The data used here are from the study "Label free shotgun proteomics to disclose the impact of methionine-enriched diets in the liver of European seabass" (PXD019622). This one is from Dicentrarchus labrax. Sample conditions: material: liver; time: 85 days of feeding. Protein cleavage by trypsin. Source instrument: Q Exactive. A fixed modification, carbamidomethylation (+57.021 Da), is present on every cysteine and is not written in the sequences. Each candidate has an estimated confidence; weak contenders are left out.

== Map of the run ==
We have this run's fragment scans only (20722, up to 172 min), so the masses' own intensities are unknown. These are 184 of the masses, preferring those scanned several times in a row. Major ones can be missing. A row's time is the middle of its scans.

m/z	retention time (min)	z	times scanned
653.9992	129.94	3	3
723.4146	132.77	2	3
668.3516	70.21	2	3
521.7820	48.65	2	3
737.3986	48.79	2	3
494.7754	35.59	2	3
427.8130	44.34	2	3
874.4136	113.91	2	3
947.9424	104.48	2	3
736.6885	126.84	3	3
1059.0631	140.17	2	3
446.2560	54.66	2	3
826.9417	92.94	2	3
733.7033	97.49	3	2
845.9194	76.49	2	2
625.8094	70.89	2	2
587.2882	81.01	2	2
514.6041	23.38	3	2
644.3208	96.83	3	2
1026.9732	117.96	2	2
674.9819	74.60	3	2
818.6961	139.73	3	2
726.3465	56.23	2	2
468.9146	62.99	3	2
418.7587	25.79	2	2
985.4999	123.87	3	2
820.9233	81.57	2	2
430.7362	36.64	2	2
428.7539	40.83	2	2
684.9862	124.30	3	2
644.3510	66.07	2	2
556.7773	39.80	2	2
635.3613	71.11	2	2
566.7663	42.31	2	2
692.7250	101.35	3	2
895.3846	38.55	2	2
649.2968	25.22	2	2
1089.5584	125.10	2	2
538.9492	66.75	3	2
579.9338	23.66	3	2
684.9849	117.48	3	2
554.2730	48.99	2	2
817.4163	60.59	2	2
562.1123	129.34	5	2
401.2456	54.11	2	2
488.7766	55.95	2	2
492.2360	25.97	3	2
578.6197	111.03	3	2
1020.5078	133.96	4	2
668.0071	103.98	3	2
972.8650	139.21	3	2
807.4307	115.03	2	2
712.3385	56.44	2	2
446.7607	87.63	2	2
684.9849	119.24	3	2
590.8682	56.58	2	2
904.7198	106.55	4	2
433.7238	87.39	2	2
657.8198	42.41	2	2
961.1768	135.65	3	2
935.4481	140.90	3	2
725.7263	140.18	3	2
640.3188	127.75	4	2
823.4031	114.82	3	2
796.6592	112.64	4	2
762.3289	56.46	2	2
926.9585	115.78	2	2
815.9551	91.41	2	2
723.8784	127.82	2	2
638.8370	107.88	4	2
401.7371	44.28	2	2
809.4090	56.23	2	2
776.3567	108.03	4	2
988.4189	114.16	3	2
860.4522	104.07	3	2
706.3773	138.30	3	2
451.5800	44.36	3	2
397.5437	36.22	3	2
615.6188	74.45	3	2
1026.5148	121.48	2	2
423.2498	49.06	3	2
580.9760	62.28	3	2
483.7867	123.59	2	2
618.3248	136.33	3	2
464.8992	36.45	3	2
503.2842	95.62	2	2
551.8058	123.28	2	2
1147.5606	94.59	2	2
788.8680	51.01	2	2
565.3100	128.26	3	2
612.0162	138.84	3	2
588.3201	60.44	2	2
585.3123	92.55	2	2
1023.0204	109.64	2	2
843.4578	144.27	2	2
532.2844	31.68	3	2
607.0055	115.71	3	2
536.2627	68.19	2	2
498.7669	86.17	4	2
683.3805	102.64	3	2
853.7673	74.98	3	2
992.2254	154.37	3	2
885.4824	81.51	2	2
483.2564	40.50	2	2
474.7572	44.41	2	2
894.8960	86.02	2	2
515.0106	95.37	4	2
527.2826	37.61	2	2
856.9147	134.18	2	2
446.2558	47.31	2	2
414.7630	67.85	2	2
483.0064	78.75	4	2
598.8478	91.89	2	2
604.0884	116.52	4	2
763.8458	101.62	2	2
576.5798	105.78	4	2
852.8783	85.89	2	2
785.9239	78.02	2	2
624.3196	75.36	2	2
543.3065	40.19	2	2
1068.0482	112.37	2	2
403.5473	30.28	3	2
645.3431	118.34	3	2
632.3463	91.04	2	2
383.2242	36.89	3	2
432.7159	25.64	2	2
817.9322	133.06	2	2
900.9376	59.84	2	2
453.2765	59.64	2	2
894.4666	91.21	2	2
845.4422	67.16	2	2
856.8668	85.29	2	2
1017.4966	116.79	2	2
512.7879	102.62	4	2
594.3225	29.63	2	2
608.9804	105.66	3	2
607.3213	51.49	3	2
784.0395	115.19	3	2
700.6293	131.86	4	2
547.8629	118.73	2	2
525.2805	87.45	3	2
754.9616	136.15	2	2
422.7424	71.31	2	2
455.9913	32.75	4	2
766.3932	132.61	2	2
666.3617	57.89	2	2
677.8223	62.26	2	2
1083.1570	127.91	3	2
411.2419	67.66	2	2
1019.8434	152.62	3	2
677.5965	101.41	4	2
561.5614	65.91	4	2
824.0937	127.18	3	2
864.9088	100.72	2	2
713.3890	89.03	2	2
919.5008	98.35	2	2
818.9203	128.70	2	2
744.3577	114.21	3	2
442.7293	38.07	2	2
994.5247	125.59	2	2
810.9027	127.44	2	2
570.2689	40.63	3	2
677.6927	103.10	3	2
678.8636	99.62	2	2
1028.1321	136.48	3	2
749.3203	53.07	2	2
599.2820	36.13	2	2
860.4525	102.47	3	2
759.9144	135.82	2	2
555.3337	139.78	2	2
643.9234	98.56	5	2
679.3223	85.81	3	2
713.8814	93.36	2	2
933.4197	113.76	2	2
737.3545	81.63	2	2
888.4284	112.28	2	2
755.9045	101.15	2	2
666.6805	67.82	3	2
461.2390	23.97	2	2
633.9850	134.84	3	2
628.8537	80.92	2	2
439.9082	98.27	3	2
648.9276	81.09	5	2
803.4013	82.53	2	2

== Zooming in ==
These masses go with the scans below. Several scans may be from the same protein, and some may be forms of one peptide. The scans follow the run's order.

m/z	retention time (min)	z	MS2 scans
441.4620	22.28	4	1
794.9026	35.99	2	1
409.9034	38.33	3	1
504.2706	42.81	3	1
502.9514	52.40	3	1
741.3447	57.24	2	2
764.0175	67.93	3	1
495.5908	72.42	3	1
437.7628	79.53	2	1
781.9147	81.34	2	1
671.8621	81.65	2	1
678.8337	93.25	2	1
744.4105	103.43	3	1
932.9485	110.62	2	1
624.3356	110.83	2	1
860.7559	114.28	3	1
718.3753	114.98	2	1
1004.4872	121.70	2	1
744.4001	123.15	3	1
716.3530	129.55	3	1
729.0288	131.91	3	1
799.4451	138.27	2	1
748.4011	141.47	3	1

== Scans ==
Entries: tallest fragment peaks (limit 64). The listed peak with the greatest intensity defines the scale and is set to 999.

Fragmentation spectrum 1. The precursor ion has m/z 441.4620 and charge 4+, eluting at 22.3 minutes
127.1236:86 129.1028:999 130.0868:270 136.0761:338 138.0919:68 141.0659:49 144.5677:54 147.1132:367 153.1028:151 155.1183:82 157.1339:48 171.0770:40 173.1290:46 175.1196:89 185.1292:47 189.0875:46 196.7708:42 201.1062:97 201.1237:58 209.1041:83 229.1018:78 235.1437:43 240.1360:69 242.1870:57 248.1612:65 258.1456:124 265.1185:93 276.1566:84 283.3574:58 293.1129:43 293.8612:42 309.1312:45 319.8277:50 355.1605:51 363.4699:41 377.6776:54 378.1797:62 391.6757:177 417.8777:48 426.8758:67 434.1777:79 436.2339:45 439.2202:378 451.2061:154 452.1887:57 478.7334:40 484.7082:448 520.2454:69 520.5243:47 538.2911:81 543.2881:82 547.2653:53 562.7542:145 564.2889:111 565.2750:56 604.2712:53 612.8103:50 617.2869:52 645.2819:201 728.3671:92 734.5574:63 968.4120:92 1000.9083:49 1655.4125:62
Likeliest peptide: TREEEHADVGTVYEK [confident]
Protein: Drebrin (dbn1, A0A8P4KQN4)
What each peak is: 129.1028 y(1)-H2O; 130.0868 y(1)-NH3; 136.0761 Y immonium; 147.1132 y(1); 258.1456 y(2)-H2O; 276.1566 y(2); 391.6757 b(6) 2+; 439.2202 y(3); 484.7082 b(8) 2+; 538.2911 y(4); 562.7542 b(10) 2+; 604.2712 b(11)-H2O 2+; 617.2869 a(5); 645.2819 b(5); 968.4120 b(8)

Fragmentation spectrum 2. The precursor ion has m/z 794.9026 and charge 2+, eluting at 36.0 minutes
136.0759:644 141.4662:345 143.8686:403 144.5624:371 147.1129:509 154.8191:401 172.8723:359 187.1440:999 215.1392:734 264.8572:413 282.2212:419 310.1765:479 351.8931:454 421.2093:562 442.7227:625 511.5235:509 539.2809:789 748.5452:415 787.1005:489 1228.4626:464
Likeliest peptide: TLEQHDNIVTQYK [fairly confident]
Protein: General vesicular transport factor p115 (uso1, A0A8C4F614)
What each peak is: 136.0759 Y immonium; 147.1129 y(1); 187.1440 a(2); 215.1392 b(2); 310.1765 y(2); 421.2093 y(3)-NH3; 539.2809 y(4)

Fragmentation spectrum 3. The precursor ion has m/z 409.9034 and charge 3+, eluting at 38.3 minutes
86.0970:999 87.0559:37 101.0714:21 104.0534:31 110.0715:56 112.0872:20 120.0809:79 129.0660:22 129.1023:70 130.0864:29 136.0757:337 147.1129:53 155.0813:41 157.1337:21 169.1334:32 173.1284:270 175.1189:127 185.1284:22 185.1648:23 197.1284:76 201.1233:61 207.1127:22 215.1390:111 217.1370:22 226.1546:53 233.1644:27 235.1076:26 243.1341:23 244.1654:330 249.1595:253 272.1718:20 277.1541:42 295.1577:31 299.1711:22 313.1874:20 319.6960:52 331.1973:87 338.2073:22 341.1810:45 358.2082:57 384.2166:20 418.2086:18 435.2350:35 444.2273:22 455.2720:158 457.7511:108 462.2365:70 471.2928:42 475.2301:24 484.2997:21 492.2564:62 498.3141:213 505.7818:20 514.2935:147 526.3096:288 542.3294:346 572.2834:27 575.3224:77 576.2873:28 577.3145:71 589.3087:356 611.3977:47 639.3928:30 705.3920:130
Likeliest peptide: RLANALPGPYR [confident]
Protein: Vinculin (LOC127373107, A0A8P4KPX5)
What each peak is: 86.0970 L/I immonium; 87.0559 N immonium; 112.0872 R-NH3 immonium; 136.0757 Y immonium; 155.0813 int PG; 157.1337 int LA-CO; 175.1189 y(1); 185.1284 int LA; 295.1577 y(5) 2+; 299.1711 int LAN; 418.2086 y(3)-NH3; 435.2350 y(3); 455.2720 b(4); 475.2301 y(4)-NH3; 492.2564 y(4); 498.3141 a(5); 526.3096 b(5); 572.2834 y(5)-NH3; 589.3087 y(5); 611.3977 a(6); 639.3928 b(6)

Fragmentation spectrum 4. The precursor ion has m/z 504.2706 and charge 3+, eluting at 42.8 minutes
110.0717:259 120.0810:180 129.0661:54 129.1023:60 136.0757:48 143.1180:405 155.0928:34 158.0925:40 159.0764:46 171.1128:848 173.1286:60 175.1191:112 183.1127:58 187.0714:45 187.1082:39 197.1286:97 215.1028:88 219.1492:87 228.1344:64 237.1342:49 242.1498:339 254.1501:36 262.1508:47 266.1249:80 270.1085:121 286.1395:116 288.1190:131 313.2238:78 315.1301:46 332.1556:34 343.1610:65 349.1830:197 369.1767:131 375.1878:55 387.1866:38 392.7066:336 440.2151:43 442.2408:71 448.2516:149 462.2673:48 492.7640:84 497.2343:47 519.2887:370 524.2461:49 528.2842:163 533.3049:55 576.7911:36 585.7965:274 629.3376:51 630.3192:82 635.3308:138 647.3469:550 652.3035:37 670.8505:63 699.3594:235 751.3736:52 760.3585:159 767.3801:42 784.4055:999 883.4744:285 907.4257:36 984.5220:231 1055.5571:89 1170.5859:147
Likeliest peptide: LGAVDATVHQAVSSR [confident]
Protein: Protein disulfide-isomerase A6 (pdia6, A0A8P4GEN7)
What each peak is: 110.0717 H immonium; 129.0661 int GA; 143.1180 a(2); 158.0925 y(1)-NH3; 159.0764 int DA-CO; 171.1128 b(2); 175.1191 y(1); 187.0714 int DA; 187.1082 int VS; 215.1028 int VD; 228.1344 int GAV; 237.1342 int VH; 242.1498 b(3); 262.1508 y(2); 266.1249 int HQ; 270.1085 int DAT-H2O; 286.1395 int AVD; 288.1190 int DAT; 332.1556 y(3)-NH3; 343.1610 int GAVD; 349.1830 y(3); 387.1866 int VDAT; 392.7066 y(7) 2+; 442.2408 y(8) 2+; 448.2516 y(4); 492.7640 y(9) 2+; 519.2887 y(5); 528.2842 y(10) 2+; 576.7911 y(11)-H2O 2+; 585.7965 y(11) 2+; 629.3376 y(6)-H2O; 630.3192 y(6)-NH3; 635.3308 y(12) 2+; 647.3469 y(6); 670.8505 y(13) 2+; 699.3594 y(14) 2+; 767.3801 y(7)-NH3; 784.4055 y(7); 883.4744 y(8); 984.5220 y(9); 1055.5571 y(10); 1170.5859 y(11)

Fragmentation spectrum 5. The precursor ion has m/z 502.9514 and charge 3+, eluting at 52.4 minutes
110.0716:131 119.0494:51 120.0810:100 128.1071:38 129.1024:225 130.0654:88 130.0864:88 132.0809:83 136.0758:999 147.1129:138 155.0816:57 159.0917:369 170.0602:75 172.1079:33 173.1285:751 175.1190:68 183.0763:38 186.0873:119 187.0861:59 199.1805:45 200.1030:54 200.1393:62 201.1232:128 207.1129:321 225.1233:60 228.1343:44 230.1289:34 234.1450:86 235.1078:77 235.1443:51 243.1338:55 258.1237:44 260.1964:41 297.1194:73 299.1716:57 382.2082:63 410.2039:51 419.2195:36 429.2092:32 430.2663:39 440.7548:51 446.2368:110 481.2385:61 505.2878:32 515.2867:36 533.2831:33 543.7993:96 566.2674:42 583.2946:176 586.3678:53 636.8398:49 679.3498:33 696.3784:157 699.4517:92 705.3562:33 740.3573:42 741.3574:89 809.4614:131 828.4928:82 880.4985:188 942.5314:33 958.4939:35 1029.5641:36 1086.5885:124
Likeliest peptide: SLQANIALIHNNAK [confident]
Protein: Zgc:136858 (A0A8P4K9H6)
What each peak is: 110.0716 H immonium; 129.1024 y(1)-H2O; 130.0864 y(1)-NH3; 147.1129 y(1); 173.1285 a(2); 200.1393 y(2)-H2O; 201.1232 b(2); 299.1716 int ANI; 382.2082 b(4)-H2O; 429.2092 y(4)-NH3; 440.7548 y(8) 2+; 446.2368 y(4); 566.2674 y(5)-NH3; 583.2946 y(5); 636.8398 b(12)-NH3 2+; 679.3498 y(6)-NH3; 696.3784 y(6); 809.4614 y(7); 880.4985 y(8)
Apparently also in the isolation window: YAWGSNELRPVSK (3+), giving 234.1450 y(2); 235.1078 b(2); 430.2663 y(4); 586.3678 y(5); 699.4517 y(6); 828.4928 y(7); 942.5314 y(8); 1029.5641 y(9); 1086.5885 y(10)

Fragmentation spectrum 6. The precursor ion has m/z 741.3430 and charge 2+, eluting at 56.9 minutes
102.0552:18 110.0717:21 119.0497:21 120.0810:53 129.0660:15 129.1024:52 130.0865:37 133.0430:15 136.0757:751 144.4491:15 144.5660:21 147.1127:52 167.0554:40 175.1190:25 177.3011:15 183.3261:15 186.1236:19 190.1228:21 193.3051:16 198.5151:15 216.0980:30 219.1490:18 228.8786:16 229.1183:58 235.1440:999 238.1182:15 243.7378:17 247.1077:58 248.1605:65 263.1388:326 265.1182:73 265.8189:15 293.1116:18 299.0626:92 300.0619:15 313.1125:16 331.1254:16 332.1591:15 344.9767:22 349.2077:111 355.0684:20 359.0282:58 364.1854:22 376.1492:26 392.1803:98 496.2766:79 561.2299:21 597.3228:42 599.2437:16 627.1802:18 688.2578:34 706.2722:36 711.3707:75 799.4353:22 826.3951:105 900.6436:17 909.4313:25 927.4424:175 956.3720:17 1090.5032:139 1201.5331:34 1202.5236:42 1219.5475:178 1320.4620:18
Likeliest peptide: YVEYTDNTFTTK [confident]
Protein: Hephaestin (cp, A0A8C4EHH6)
What each peak is: 102.0552 E immonium; 120.0810 F immonium; 129.1024 y(1)-H2O; 130.0865 y(1)-NH3; 136.0757 Y immonium; 147.1127 y(1); 216.0980 int NT; 229.1183 int VE; 235.1440 a(2); 247.1077 int YT-H2O; 248.1605 y(2); 263.1388 b(2); 265.1182 int YT; 293.1116 int EY; 313.1125 int TDN-H2O; 331.1254 int TDN; 349.2077 y(3); 364.1854 a(3); 392.1803 b(3); 496.2766 y(4); 597.3228 y(5); 711.3707 y(6); 826.3951 y(7); 909.4313 y(8)-H2O; 927.4424 y(8); 1090.5032 y(9); 1201.5331 y(10)-H2O; 1202.5236 y(10)-NH3; 1219.5475 y(10)

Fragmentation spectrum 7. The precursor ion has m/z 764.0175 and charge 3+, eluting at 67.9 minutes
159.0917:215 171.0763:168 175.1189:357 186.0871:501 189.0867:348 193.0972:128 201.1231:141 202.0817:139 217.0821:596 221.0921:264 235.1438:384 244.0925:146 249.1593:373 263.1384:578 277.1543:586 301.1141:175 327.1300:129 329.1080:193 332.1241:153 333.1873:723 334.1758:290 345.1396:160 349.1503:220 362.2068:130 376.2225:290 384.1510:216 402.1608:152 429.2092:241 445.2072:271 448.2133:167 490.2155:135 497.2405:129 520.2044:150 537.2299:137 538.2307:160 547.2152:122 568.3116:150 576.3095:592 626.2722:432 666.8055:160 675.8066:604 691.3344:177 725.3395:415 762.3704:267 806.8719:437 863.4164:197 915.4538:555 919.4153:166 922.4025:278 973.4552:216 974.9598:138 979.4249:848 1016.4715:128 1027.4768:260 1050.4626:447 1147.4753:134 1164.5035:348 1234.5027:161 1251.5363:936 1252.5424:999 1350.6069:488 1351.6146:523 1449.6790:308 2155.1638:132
Likeliest peptide: TDQGYLYVVSNAGCADKDSAR [confident]
Protein: Aminomethyltransferase (amt, A0A8P4G6J8)
What each peak is: 175.1189 y(1); 186.0871 int QG; 189.0867 a(2); 193.0972 int GY-CO; 202.0817 int SN; 217.0821 b(2); 221.0921 int GY; 235.1438 int YV-CO; 244.0925 int DQ; 249.1593 int YL-CO; 263.1384 int YV; 277.1543 int YL; 301.1141 int DQG; 327.1300 b(3)-H2O; 333.1873 y(3); 334.1758 int GYL; 345.1396 b(3); 349.1503 int QGY; 362.2068 int YVV; 376.2225 int LYV; 384.1510 b(4)-H2O; 402.1608 b(4); 448.2133 y(4); 490.2155 y(9) 2+; 497.2405 int GYLY; 547.2152 b(5)-H2O; 576.3095 y(5); 626.2722 y(12) 2+; 666.8055 y(13)-H2O 2+; 675.8066 y(13) 2+; 691.3344 y(6); 725.3395 y(14) 2+; 762.3704 y(7); 806.8719 y(15) 2+; 863.4164 y(16) 2+; 922.4025 y(8); 973.4552 y(18) 2+; 979.4249 y(9); 1050.4626 y(10); 1147.4753 y(11)-NH3; 1164.5035 y(11); 1234.5027 y(12)-NH3; 1251.5363 y(12); 1252.5424 y(12) iso1; 1350.6069 y(13); 1351.6146 b(13)-NH3; 1449.6790 y(14)

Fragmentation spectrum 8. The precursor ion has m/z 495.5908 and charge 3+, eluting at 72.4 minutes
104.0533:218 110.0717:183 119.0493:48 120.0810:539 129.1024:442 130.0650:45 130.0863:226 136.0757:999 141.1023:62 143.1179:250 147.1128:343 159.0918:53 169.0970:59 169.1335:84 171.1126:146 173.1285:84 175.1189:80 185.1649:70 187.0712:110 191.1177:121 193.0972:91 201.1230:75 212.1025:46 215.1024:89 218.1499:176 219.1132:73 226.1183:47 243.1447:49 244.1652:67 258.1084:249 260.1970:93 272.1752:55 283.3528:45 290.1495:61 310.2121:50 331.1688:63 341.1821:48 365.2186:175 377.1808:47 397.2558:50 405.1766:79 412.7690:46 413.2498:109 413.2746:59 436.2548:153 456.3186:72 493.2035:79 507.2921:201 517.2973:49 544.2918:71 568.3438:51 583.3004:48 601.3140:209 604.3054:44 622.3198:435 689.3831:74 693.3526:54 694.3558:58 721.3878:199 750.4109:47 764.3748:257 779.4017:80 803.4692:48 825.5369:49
Likeliest peptide: KNVAMGYVDAAFAK [confident]
Protein: Aminomethyltransferase (amt, A0A8P4G6J8)
What each peak is: 104.0533 M immonium; 120.0810 F immonium; 129.1024 y(1)-H2O; 130.0863 y(1)-NH3; 136.0757 Y immonium; 143.1179 int VA-CO; 147.1128 y(1); 171.1126 int VA; 187.0712 int DA; 191.1177 int AF-CO; 201.1230 y(2)-NH3; 215.1024 int VD; 218.1499 y(2); 219.1132 int AF; 226.1183 b(2)-NH3; 243.1447 b(2); 258.1084 int DAA; 290.1495 int AAF; 365.2186 y(3); 405.1766 int DAAF; 413.2498 b(4); 436.2548 y(4); 507.2921 y(5); 544.2918 b(5); 583.3004 b(6)-H2O; 601.3140 b(6); 604.3054 y(6)-H2O; 622.3198 y(6); 721.3878 y(7); 764.3748 b(7)

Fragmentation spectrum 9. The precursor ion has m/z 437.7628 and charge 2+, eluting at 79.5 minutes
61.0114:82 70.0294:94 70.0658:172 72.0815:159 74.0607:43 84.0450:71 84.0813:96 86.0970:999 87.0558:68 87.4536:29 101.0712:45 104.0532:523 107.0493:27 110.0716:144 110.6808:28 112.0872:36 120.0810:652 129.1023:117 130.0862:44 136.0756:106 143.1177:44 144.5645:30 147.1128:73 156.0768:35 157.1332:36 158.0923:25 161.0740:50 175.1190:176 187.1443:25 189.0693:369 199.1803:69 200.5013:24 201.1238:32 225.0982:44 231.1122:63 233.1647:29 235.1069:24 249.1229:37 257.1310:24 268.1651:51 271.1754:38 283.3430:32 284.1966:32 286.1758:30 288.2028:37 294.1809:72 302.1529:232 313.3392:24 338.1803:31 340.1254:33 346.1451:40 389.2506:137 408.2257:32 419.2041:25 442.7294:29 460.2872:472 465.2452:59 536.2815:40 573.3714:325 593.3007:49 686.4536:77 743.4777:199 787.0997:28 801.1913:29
Likeliest peptide: MGLLATLR [confident]
Protein: Phosphoacetylglucosamine mutase (pgm3, A0A8C4ELL2)
What each peak is: 74.0607 T immonium; 86.0970 L/I immonium; 104.0532 M immonium; 112.0872 R-NH3 immonium; 158.0923 y(1)-NH3; 161.0740 a(2); 175.1190 y(1); 189.0693 b(2); 268.1651 int LAT-H2O; 271.1754 y(2)-NH3; 284.1966 int GLL; 286.1758 int LAT; 288.2028 y(2); 302.1529 b(3); 389.2506 y(3); 460.2872 y(4); 573.3714 y(5); 686.4536 y(6); 743.4777 y(7)

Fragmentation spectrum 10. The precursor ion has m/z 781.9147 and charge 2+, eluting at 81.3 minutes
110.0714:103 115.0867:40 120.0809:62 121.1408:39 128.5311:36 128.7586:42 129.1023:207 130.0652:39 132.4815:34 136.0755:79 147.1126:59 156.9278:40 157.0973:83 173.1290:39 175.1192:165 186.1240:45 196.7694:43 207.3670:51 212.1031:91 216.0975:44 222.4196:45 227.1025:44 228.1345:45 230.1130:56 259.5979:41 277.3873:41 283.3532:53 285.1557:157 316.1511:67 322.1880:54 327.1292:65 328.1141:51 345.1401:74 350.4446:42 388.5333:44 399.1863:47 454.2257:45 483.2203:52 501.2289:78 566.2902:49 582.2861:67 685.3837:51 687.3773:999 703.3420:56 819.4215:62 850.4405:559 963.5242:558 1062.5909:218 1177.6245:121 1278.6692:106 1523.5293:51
Likeliest peptide: GVQTDVLYPSLNTR [confident]
Protein: Alpha-1,3/1,6-mannosyltransferase ALG2 (alg2, A0A8C4E7Q5)
What each peak is: 129.1023 a(2); 136.0755 Y immonium; 157.0973 b(2); 175.1192 y(1); 212.1031 int QT-H2O; 216.0975 int NT; 228.1345 int VQ; 230.1130 int QT; 285.1557 b(3); 316.1511 int TDV; 327.1292 int QTD-H2O; 345.1401 int QTD; 483.2203 b(5)-H2O; 501.2289 b(5); 582.2861 b(6)-H2O; 687.3773 y(6); 850.4405 y(7); 963.5242 y(8); 1062.5909 y(9); 1177.6245 y(10); 1278.6692 y(11)

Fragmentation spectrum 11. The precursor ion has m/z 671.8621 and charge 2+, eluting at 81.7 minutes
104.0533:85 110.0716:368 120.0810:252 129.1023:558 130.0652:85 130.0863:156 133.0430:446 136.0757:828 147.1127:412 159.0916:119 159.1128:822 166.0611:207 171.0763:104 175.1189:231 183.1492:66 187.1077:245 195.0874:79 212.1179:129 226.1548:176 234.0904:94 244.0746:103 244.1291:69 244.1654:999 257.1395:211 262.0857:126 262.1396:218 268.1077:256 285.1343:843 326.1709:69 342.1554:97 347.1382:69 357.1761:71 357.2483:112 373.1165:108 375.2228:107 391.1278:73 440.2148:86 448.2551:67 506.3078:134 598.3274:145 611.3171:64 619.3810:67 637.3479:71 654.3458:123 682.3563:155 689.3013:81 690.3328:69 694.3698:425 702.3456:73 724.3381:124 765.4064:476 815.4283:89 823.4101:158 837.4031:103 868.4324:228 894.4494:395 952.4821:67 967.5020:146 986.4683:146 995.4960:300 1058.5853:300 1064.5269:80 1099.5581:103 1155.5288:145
Likeliest peptide: unidentified

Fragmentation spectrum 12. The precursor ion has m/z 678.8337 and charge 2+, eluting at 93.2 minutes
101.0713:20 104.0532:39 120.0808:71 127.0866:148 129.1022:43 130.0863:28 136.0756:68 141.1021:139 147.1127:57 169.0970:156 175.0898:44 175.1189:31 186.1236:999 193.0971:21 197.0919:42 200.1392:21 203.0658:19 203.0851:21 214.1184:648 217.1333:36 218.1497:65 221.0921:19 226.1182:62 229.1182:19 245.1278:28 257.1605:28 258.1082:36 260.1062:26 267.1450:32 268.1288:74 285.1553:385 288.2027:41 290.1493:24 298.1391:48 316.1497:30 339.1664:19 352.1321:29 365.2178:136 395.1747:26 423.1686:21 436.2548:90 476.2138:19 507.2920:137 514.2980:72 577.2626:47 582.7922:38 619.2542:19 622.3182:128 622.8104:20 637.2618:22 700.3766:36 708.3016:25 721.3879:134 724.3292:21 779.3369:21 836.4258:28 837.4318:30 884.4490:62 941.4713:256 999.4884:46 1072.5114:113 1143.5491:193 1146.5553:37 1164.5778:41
Against scan 8, this peptide measures about 128.10 Da lighter. Shared peaks include scan 8's y(1), y(2), y(3), y(4), y(5), y(6) and y(7). Moved by the same mass: scan 8's b(4) to 285.1553 (b(3) here).
Likeliest peptide: NVAMGYVDAAFAK [confident]
Protein: Aminomethyltransferase (amt, A0A8P4G6J8)
What each peak is: 104.0532 M immonium; 120.0808 F immonium; 129.1022 y(1)-H2O; 130.0863 y(1)-NH3; 136.0756 Y immonium; 147.1127 y(1); 175.0898 int AM-CO; 186.1236 a(2); 193.0971 int GY-CO; 197.0919 b(2)-NH3; 200.1392 y(2)-H2O; 203.0851 int AM; 214.1184 b(2); 218.1497 y(2); 221.0921 int GY; 257.1605 a(3); 258.1082 int DAA; 260.1062 int AMG; 267.1450 b(3)-H2O; 268.1288 b(3)-NH3; 285.1553 b(3); 290.1493 int AAF; 352.1321 int MGY; 365.2178 y(3); 423.1686 int AMGY; 436.2548 y(4); 507.2920 y(5); 619.2542 b(6)-NH3; 622.3182 y(6); 721.3879 y(7); 884.4490 y(8); 941.4713 y(9); 1072.5114 y(10); 1143.5491 y(11)

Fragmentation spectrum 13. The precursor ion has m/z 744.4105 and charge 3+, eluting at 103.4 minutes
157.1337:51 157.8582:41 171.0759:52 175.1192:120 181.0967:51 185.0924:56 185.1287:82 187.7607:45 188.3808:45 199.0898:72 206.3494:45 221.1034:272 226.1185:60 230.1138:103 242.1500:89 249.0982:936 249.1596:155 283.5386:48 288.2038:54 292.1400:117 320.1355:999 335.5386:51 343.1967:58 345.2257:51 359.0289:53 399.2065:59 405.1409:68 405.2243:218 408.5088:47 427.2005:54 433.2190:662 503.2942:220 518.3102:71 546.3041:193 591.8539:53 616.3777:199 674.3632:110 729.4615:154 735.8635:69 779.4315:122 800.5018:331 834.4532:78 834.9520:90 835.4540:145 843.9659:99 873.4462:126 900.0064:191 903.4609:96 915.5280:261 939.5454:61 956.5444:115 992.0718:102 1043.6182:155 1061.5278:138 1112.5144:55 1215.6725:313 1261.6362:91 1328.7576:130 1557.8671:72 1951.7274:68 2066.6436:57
Likeliest peptide: [-17.0265]-QHALLQTQLGDKDALINTLR [confident]
Protein: General vesicular transport factor p115 (uso1, A0A8C4F614)
What each peak is: 157.1337 int AL-CO; 175.1192 y(1); 185.1287 int AL; 221.1034 a(2); 230.1138 int QT; 242.1500 int LQ; 249.0982 b(2); 288.2038 y(2); 292.1400 a(3); 320.1355 b(3); 343.1967 int LQT; 405.2243 a(4); 433.2190 b(4); 503.2942 y(4); 518.3102 a(5); 546.3041 b(5); 616.3777 y(5); 674.3632 b(6); 729.4615 y(6); 779.4315 y(14) 2+; 800.5018 y(7); 834.4532 y(15)-H2O 2+; 834.9520 y(15)-NH3 2+; 835.4540 y(15)-NH3 2+ iso1; 900.0064 y(16) 2+; 903.4609 b(8); 915.5280 y(8); 956.5444 y(17) 2+; 992.0718 y(18) 2+; 1043.6182 y(9); 1215.6725 y(11); 1328.7576 y(12); 1557.8671 y(14)

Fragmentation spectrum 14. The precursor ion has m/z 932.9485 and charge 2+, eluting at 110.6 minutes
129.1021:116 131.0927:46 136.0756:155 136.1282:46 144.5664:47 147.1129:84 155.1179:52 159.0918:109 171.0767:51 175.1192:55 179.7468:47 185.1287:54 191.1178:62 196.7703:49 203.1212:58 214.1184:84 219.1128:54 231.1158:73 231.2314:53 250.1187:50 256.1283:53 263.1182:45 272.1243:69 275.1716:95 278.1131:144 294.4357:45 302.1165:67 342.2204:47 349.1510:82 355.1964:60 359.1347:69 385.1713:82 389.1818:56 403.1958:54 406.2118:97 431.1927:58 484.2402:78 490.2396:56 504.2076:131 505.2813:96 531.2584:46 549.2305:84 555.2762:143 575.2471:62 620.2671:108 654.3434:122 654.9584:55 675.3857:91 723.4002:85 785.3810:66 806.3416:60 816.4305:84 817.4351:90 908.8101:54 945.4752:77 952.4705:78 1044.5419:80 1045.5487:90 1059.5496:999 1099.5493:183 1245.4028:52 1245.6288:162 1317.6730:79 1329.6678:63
Likeliest peptide: GDVNYAWPSAEVAVMGAK [confident]
Protein: Propionyl-CoA carboxylase beta chain, mitochondrial (pccb, A0A8C4H9D3)
What each peak is: 129.1021 y(1)-H2O; 136.0756 Y immonium; 147.1129 y(1); 159.0918 W immonium; 203.1212 int VM-CO; 214.1184 int VN; 231.1158 int VM; 250.1187 int NY-CO; 256.1283 int PSA; 272.1243 b(3); 275.1716 y(3); 278.1131 int NY; 349.1510 int NYA; 385.1713 int PSAE; 389.1818 y(4)-NH3; 406.2118 y(4); 484.2402 int PSAEV; 505.2813 y(5); 549.2305 b(5); 555.2762 int PSAEVA; 620.2671 b(6); 675.3857 y(7); 806.3416 b(7); 945.4752 y(10)-NH3; 1059.5496 y(11); 1245.6288 y(12)

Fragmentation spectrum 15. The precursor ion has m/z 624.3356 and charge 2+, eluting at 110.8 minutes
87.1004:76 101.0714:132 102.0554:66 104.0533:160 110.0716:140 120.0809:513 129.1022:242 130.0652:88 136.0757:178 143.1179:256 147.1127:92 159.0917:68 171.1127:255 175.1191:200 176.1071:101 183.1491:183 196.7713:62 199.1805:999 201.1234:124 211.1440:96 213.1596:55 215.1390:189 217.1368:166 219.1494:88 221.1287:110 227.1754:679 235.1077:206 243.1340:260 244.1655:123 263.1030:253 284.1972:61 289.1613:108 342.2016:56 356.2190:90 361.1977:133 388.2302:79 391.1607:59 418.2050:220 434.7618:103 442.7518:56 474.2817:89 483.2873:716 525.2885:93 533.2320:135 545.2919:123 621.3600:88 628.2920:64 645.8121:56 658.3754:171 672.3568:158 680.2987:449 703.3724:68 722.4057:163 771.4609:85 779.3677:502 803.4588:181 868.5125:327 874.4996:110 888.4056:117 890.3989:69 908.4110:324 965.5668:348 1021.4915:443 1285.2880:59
Likeliest peptide: LLLEVFDENR [confident]
Protein: E3 ubiquitin-protein ligase (nedd4a, A0A8C4F3Q4)
What each peak is: 102.0554 E immonium; 120.0809 F immonium; 175.1191 y(1); 199.1805 a(2); 227.1754 b(2); 289.1613 y(2); 342.2016 int LEV; 356.2190 int LLE; 418.2050 y(3); 533.2320 y(4); 680.2987 y(5); 779.3677 y(6); 890.3989 y(7)-H2O; 908.4110 y(7); 1021.4915 y(8)
Apparently also in the isolation window: GILPPILAETPK (2+), giving 147.1127 y(1); 171.1127 b(2); 244.1655 y(2); 284.1972 b(3); 545.2919 y(5); 658.3754 y(6); 771.4609 y(7); 868.5125 y(8); 965.5668 y(9)

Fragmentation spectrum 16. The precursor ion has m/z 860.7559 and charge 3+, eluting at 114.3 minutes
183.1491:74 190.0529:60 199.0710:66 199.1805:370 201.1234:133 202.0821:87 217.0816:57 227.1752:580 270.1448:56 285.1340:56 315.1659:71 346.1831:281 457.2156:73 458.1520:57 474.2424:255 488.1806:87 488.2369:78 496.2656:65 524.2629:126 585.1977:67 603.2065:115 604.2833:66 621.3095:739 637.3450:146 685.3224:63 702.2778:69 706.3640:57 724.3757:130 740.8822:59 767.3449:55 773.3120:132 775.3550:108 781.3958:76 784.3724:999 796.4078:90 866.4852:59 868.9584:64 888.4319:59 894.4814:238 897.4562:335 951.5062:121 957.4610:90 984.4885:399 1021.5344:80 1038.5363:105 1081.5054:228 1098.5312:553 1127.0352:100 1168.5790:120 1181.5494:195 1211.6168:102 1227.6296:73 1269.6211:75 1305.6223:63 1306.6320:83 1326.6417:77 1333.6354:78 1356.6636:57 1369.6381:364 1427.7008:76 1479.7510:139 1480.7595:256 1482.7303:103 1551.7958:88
Likeliest peptide: VTWHLSGLGSESDINSLYFQGNR [confident]
Protein: Hephaestin (cp, A0A8C4EHH6)
What each peak is: 199.0710 int SE-H2O; 201.1234 b(2); 202.0821 int NS; 217.0816 int SE; 315.1659 int INS; 346.1831 y(3); 457.2156 y(4)-NH3; 474.2424 y(4); 496.2656 a(4); 524.2629 b(4); 604.2833 y(5)-NH3; 621.3095 y(5); 637.3450 b(5); 685.3224 b(13) 2+; 706.3640 b(6)-H2O; 724.3757 b(6); 767.3449 y(6)-NH3; 781.3958 b(7); 784.3724 y(6); 866.4852 a(8); 894.4814 b(8); 897.4562 y(7); 951.5062 b(9); 984.4885 y(8); 1038.5363 b(10); 1081.5054 y(9)-NH3; 1098.5312 y(9); 1211.6168 y(10); 1326.6417 y(11); 1369.6381 b(13); 1482.7303 b(14)

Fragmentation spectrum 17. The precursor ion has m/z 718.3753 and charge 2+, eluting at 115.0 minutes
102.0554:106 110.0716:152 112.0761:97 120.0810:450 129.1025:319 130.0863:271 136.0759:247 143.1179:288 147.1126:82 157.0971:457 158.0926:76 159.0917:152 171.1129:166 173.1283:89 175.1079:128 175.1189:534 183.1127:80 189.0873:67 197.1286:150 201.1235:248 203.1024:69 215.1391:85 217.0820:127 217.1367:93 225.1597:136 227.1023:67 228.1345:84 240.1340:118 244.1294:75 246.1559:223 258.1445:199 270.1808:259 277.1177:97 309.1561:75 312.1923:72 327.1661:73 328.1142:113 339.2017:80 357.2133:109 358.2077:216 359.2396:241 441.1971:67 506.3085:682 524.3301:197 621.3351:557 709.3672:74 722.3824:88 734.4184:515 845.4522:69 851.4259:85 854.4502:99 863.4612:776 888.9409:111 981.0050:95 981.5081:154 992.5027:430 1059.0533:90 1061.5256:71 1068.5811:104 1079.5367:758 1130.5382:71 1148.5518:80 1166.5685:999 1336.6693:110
Likeliest peptide: VGLSSEELDFLAR [confident]
Protein: Zgc:136858 (A0A8P4K9H6)
What each peak is: 102.0554 E immonium; 120.0810 F immonium; 129.1025 a(2); 143.1179 int GL-CO; 157.0971 b(2); 158.0926 y(1)-NH3; 171.1129 int GL; 173.1283 int LS-CO; 175.1189 y(1); 183.1127 int LS-H2O; 189.0873 int SE-CO; 201.1235 int LS; 217.0820 int SE; 240.1340 int GLS-H2O; 246.1559 y(2); 258.1445 int GLS; 270.1808 b(3); 339.2017 b(4)-H2O; 357.2133 b(4); 359.2396 y(3); 506.3085 y(4); 621.3351 y(5); 709.3672 precursor-H2O 2+; 734.4184 y(6); 845.4522 y(7)-H2O; 863.4612 y(7); 992.5027 y(8); 1061.5256 y(9)-H2O; 1079.5367 y(9); 1148.5518 y(10)-H2O; 1166.5685 y(10); 1336.6693 y(12)

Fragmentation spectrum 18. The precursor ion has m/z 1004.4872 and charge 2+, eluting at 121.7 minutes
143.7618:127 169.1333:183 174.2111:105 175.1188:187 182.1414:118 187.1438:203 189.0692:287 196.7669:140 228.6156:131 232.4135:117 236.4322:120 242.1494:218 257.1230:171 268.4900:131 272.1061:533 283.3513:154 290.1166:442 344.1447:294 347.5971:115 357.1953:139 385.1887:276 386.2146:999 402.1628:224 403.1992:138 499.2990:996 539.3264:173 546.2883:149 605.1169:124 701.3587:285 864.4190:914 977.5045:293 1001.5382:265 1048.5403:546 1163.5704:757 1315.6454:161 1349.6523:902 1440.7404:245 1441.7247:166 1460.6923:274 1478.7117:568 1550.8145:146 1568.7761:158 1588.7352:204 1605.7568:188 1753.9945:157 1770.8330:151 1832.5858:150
Likeliest peptide: GMTIQQWDAIYSDLPNR [confident]
Protein: Phosphoacetylglucosamine mutase (pgm3, A0A8C4ELL2)
What each peak is: 175.1188 y(1); 189.0692 b(2); 242.1494 int IQ; 257.1230 int QQ; 272.1061 b(3)-H2O; 290.1166 b(3); 385.1887 b(4)-H2O; 386.2146 y(3); 403.1992 b(4); 499.2990 y(4); 701.3587 y(6); 864.4190 y(7); 977.5045 y(8); 1048.5403 y(9); 1163.5704 y(10); 1349.6523 y(11); 1460.6923 y(12)-NH3; 1588.7352 y(13)-NH3; 1605.7568 y(13)

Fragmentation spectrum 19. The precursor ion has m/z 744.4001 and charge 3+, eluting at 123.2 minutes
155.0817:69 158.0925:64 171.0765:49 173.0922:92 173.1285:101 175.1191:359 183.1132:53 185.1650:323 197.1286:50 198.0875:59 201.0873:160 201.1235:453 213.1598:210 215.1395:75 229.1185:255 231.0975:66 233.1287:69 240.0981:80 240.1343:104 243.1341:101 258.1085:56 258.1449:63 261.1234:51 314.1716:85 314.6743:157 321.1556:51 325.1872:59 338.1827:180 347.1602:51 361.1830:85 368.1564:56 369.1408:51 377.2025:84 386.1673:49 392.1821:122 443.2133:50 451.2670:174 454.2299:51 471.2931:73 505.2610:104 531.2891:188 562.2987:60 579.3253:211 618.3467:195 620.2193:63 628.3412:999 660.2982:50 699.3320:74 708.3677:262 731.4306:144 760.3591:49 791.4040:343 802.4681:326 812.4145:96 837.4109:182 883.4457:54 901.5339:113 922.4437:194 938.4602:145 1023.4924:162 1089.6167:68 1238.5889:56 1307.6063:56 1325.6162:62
Likeliest peptide: AELEQQLASATSTVAILQTEK [confident]
Protein: General vesicular transport factor p115 (uso1, A0A8C4F614)
What each peak is: 173.0922 a(2); 201.0873 b(2); 258.1449 y(2)-H2O; 314.1716 b(3); 368.1564 int EQQ-H2O; 377.2025 y(3); 386.1673 int EQQ; 443.2133 b(4); 451.2670 y(8) 2+; 505.2610 y(4); 618.3467 y(5); 699.3320 b(6); 731.4306 y(6); 802.4681 y(7); 812.4145 b(7); 883.4457 b(8); 901.5339 y(8); 1089.6167 y(10)

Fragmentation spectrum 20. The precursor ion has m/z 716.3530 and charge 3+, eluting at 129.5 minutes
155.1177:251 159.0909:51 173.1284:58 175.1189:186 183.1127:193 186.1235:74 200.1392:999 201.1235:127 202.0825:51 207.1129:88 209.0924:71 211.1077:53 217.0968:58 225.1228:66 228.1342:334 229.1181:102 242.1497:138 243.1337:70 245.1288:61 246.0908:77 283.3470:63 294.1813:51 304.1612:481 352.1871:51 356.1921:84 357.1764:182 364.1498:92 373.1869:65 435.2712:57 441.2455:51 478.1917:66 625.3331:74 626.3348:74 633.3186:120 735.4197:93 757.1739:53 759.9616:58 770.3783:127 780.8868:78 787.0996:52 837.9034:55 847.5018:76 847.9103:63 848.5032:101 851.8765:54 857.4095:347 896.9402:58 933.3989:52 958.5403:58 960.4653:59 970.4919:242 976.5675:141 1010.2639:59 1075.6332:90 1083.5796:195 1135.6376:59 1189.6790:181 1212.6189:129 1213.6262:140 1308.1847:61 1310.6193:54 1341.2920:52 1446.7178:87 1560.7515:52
Likeliest peptide: NIEVMNSFELLSHTIDER [confident]
Protein: COP9 signalosome complex subunit 6 (cops6, A0A8P4GGQ8)
What each peak is: 173.1284 int LS-CO; 175.1189 y(1); 183.1127 int LS-H2O; 200.1392 a(2); 201.1235 int LS; 202.0825 int NS; 211.1077 b(2)-NH3; 225.1228 int IE-H2O; 228.1342 b(2); 229.1181 int EV; 243.1337 int IE; 246.0908 int MN; 304.1612 y(2); 357.1764 b(3); 364.1498 int SFE; 478.1917 int NSFE; 633.3186 y(5); 770.3783 y(6); 780.8868 y(13) 2+; 857.4095 y(7); 960.4653 y(16) 2+; 970.4919 y(8); 1083.5796 y(9); 1212.6189 y(10); 1213.6262 y(10) iso1; 1446.7178 y(12); 1560.7515 y(13)

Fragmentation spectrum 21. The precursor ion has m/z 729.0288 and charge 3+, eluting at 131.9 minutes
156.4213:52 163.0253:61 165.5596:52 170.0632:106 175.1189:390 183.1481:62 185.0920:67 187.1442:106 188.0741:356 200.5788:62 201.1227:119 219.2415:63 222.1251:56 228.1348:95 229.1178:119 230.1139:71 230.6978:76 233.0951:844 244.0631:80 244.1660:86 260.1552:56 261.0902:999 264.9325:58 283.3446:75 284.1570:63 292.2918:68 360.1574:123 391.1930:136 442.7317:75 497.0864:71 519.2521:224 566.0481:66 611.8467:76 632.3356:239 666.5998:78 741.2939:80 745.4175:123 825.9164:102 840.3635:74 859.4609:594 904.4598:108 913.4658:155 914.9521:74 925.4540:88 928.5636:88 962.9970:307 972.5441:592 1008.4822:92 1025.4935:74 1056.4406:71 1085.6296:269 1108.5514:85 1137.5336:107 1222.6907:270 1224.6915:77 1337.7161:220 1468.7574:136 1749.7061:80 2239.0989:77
Likeliest peptide: MEVGTQAMDHLINILQTDR [confident]
Protein: General vesicular transport factor p115 (uso1, A0A8C4F614)
What each peak is: 175.1189 y(1); 201.1227 int EV-CO; 228.1348 int IN; 229.1178 int EV; 230.1139 int TQ; 233.0951 a(2); 261.0902 b(2); 360.1574 b(3); 391.1930 y(3); 519.2521 y(4); 611.8467 y(10) 2+; 632.3356 y(5); 745.4175 y(6); 825.9164 y(14)-NH3 2+; 859.4609 y(7); 904.4598 y(16)-H2O 2+; 913.4658 y(16) 2+; 962.9970 y(17) 2+; 972.5441 y(8); 1085.6296 y(9); 1222.6907 y(10); 1337.7161 y(11); 1468.7574 y(12)

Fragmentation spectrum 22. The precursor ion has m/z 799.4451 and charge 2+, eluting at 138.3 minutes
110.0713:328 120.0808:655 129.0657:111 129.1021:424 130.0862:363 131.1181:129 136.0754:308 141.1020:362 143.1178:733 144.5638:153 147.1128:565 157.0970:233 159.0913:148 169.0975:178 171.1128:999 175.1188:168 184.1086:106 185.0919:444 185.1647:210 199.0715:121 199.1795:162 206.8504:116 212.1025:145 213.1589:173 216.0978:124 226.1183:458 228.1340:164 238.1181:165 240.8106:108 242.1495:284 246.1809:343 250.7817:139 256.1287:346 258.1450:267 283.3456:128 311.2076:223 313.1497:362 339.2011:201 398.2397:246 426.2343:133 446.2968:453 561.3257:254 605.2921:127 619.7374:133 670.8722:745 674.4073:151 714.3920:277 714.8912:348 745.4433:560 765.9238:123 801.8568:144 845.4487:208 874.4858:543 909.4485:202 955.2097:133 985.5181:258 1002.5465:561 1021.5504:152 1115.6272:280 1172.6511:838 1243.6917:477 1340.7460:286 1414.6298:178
Likeliest peptide: AVSPAGLQEAIDSLVK [confident]
Protein: Phosphoacetylglucosamine mutase (pgm3, A0A8C4ELL2)
What each peak is: 129.0657 int AG; 129.1021 y(1)-H2O; 130.0862 y(1)-NH3; 141.1020 int PA-CO; 143.1178 a(2); 147.1128 y(1); 157.0970 int SP-CO; 169.0975 int PA; 171.1128 b(2); 185.0919 int SP; 185.1647 int LV-CO; 213.1589 int LV; 226.1183 int PAG; 238.1181 int SPA-H2O; 242.1495 int LQ; 246.1809 y(2); 256.1287 int SPA; 258.1450 b(3); 313.1497 int SPAG; 339.2011 int PAGL; 398.2397 a(5); 426.2343 b(5); 446.2968 y(4); 561.3257 y(5); 670.8722 y(13) 2+; 674.4073 y(6); 714.3920 y(14) 2+; 714.8912 y(14) 2+ iso1; 745.4433 y(7); 874.4858 y(8); 985.5181 y(9)-NH3; 1002.5465 y(9); 1115.6272 y(10); 1172.6511 y(11); 1243.6917 y(12); 1340.7460 y(13)

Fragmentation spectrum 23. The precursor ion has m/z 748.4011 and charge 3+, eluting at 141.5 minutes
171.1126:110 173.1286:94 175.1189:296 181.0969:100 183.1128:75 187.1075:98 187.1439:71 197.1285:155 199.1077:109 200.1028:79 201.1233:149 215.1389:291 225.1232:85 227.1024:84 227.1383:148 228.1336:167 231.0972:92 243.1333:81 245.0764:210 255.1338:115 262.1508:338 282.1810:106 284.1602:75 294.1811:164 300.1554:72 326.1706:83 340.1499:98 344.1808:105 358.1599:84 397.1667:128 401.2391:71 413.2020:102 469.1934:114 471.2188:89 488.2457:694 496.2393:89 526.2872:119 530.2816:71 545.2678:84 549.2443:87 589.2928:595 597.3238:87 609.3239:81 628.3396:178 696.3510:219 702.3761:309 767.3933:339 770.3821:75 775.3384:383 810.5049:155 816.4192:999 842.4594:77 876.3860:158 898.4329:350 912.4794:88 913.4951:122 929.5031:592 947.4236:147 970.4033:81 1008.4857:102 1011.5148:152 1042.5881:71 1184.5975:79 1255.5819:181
Likeliest peptide: VSITELAQASNSLINLTPESR [confident]
Protein: DDRGK domain-containing protein 1 (LOC127378461, A0A8P4KSX0)
What each peak is: 171.1126 int TP-CO; 173.1286 int SI-CO; 175.1189 y(1); 181.0969 int TP-H2O; 183.1128 int SI-H2O; 187.1075 b(2); 187.1439 int IT-CO; 197.1285 int IT-H2O; 199.1077 int TP; 200.1028 int AQ; 201.1233 int SI; 215.1389 int IT; 225.1232 int EL-H2O; 227.1024 int PE; 228.1336 int IN; 231.0972 int TE; 243.1333 int EL; 262.1508 y(2); 282.1810 b(3)-H2O; 326.1706 int ITE-H2O; 344.1808 int ITE; 401.2391 b(4); 471.2188 y(4)-NH3; 488.2457 y(4); 530.2816 b(5); 589.2928 y(5); 702.3761 y(6); 816.4192 y(7); 842.4594 b(8); 912.4794 y(8)-NH3; 913.4951 b(9); 929.5031 y(8); 1042.5881 y(9)

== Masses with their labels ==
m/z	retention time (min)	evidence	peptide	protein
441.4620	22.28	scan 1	TREEEHADVGTVYEK	dbn1
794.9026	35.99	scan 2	TLEQHDNIVTQYK	uso1
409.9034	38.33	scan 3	RLANALPGPYR	Vinculin (A0A8P4KPX5)
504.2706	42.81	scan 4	LGAVDATVHQAVSSR	pdia6
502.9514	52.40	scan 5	SLQANIALIHNNAK	Zgc:136858 (A0A8P4K9H6)
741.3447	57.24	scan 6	YVEYTDNTFTTK	Hephaestin (A0A8C4EHH6)
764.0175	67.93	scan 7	TDQGYLYVVSNAGCADKDSAR	amt
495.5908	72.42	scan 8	KNVAMGYVDAAFAK	amt
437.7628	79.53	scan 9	MGLLATLR	pgm3
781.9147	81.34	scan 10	GVQTDVLYPSLNTR	alg2
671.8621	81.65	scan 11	unlabelled	-
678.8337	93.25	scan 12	NVAMGYVDAAFAK	amt
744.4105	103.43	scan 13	[-17.0265]-QHALLQTQLGDKDALINTLR	uso1
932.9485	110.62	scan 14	GDVNYAWPSAEVAVMGAK	pccb
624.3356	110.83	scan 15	LLLEVFDENR	nedd4a
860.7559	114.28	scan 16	VTWHLSGLGSESDINSLYFQGNR	Hephaestin (A0A8C4EHH6)
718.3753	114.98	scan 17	VGLSSEELDFLAR	Zgc:136858 (A0A8P4K9H6)
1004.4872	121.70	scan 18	GMTIQQWDAIYSDLPNR	pgm3
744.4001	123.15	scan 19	AELEQQLASATSTVAILQTEK	uso1
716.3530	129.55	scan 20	NIEVMNSFELLSHTIDER	cops6
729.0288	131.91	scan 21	MEVGTQAMDHLINILQTDR	uso1
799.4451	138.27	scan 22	AVSPAGLQEAIDSLVK	pgm3
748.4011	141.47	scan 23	VSITELAQASNSLINLTPESR	DDRGK domain-containing protein 1 (A0A8P4KSX0)

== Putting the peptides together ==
- Scans 2, 13, 19 and 21: 4 peptides of General vesicular transport factor p115 (uso1, A0A8C4F614). These scans cover residues 55-73, 667-679, 769-788 and 888-908 of its 972 residues.
- Scans 5 and 17: 2 peptides of Zgc:136858 (A0A8P4K9H6). These scans cover residues 193-205 and 404-417 of its 801 residues.
- Scans 6 and 16: 2 peptides of Hephaestin (cp, A0A8C4EHH6). These scans cover residues 423-434 and 652-674 of its 1082 residues.
- Scans 7, 8 and 12: 3 peptides of Aminomethyltransferase (amt, A0A8P4G6J8). These scans cover residues 212-232 and 435-448 of its 479 residues.
- Scans 9, 18 and 22: 3 peptides of Phosphoacetylglucosamine mutase (pgm3, A0A8C4ELL2). These scans cover residues 68-75, 462-478 and 499-514 of its 570 residues.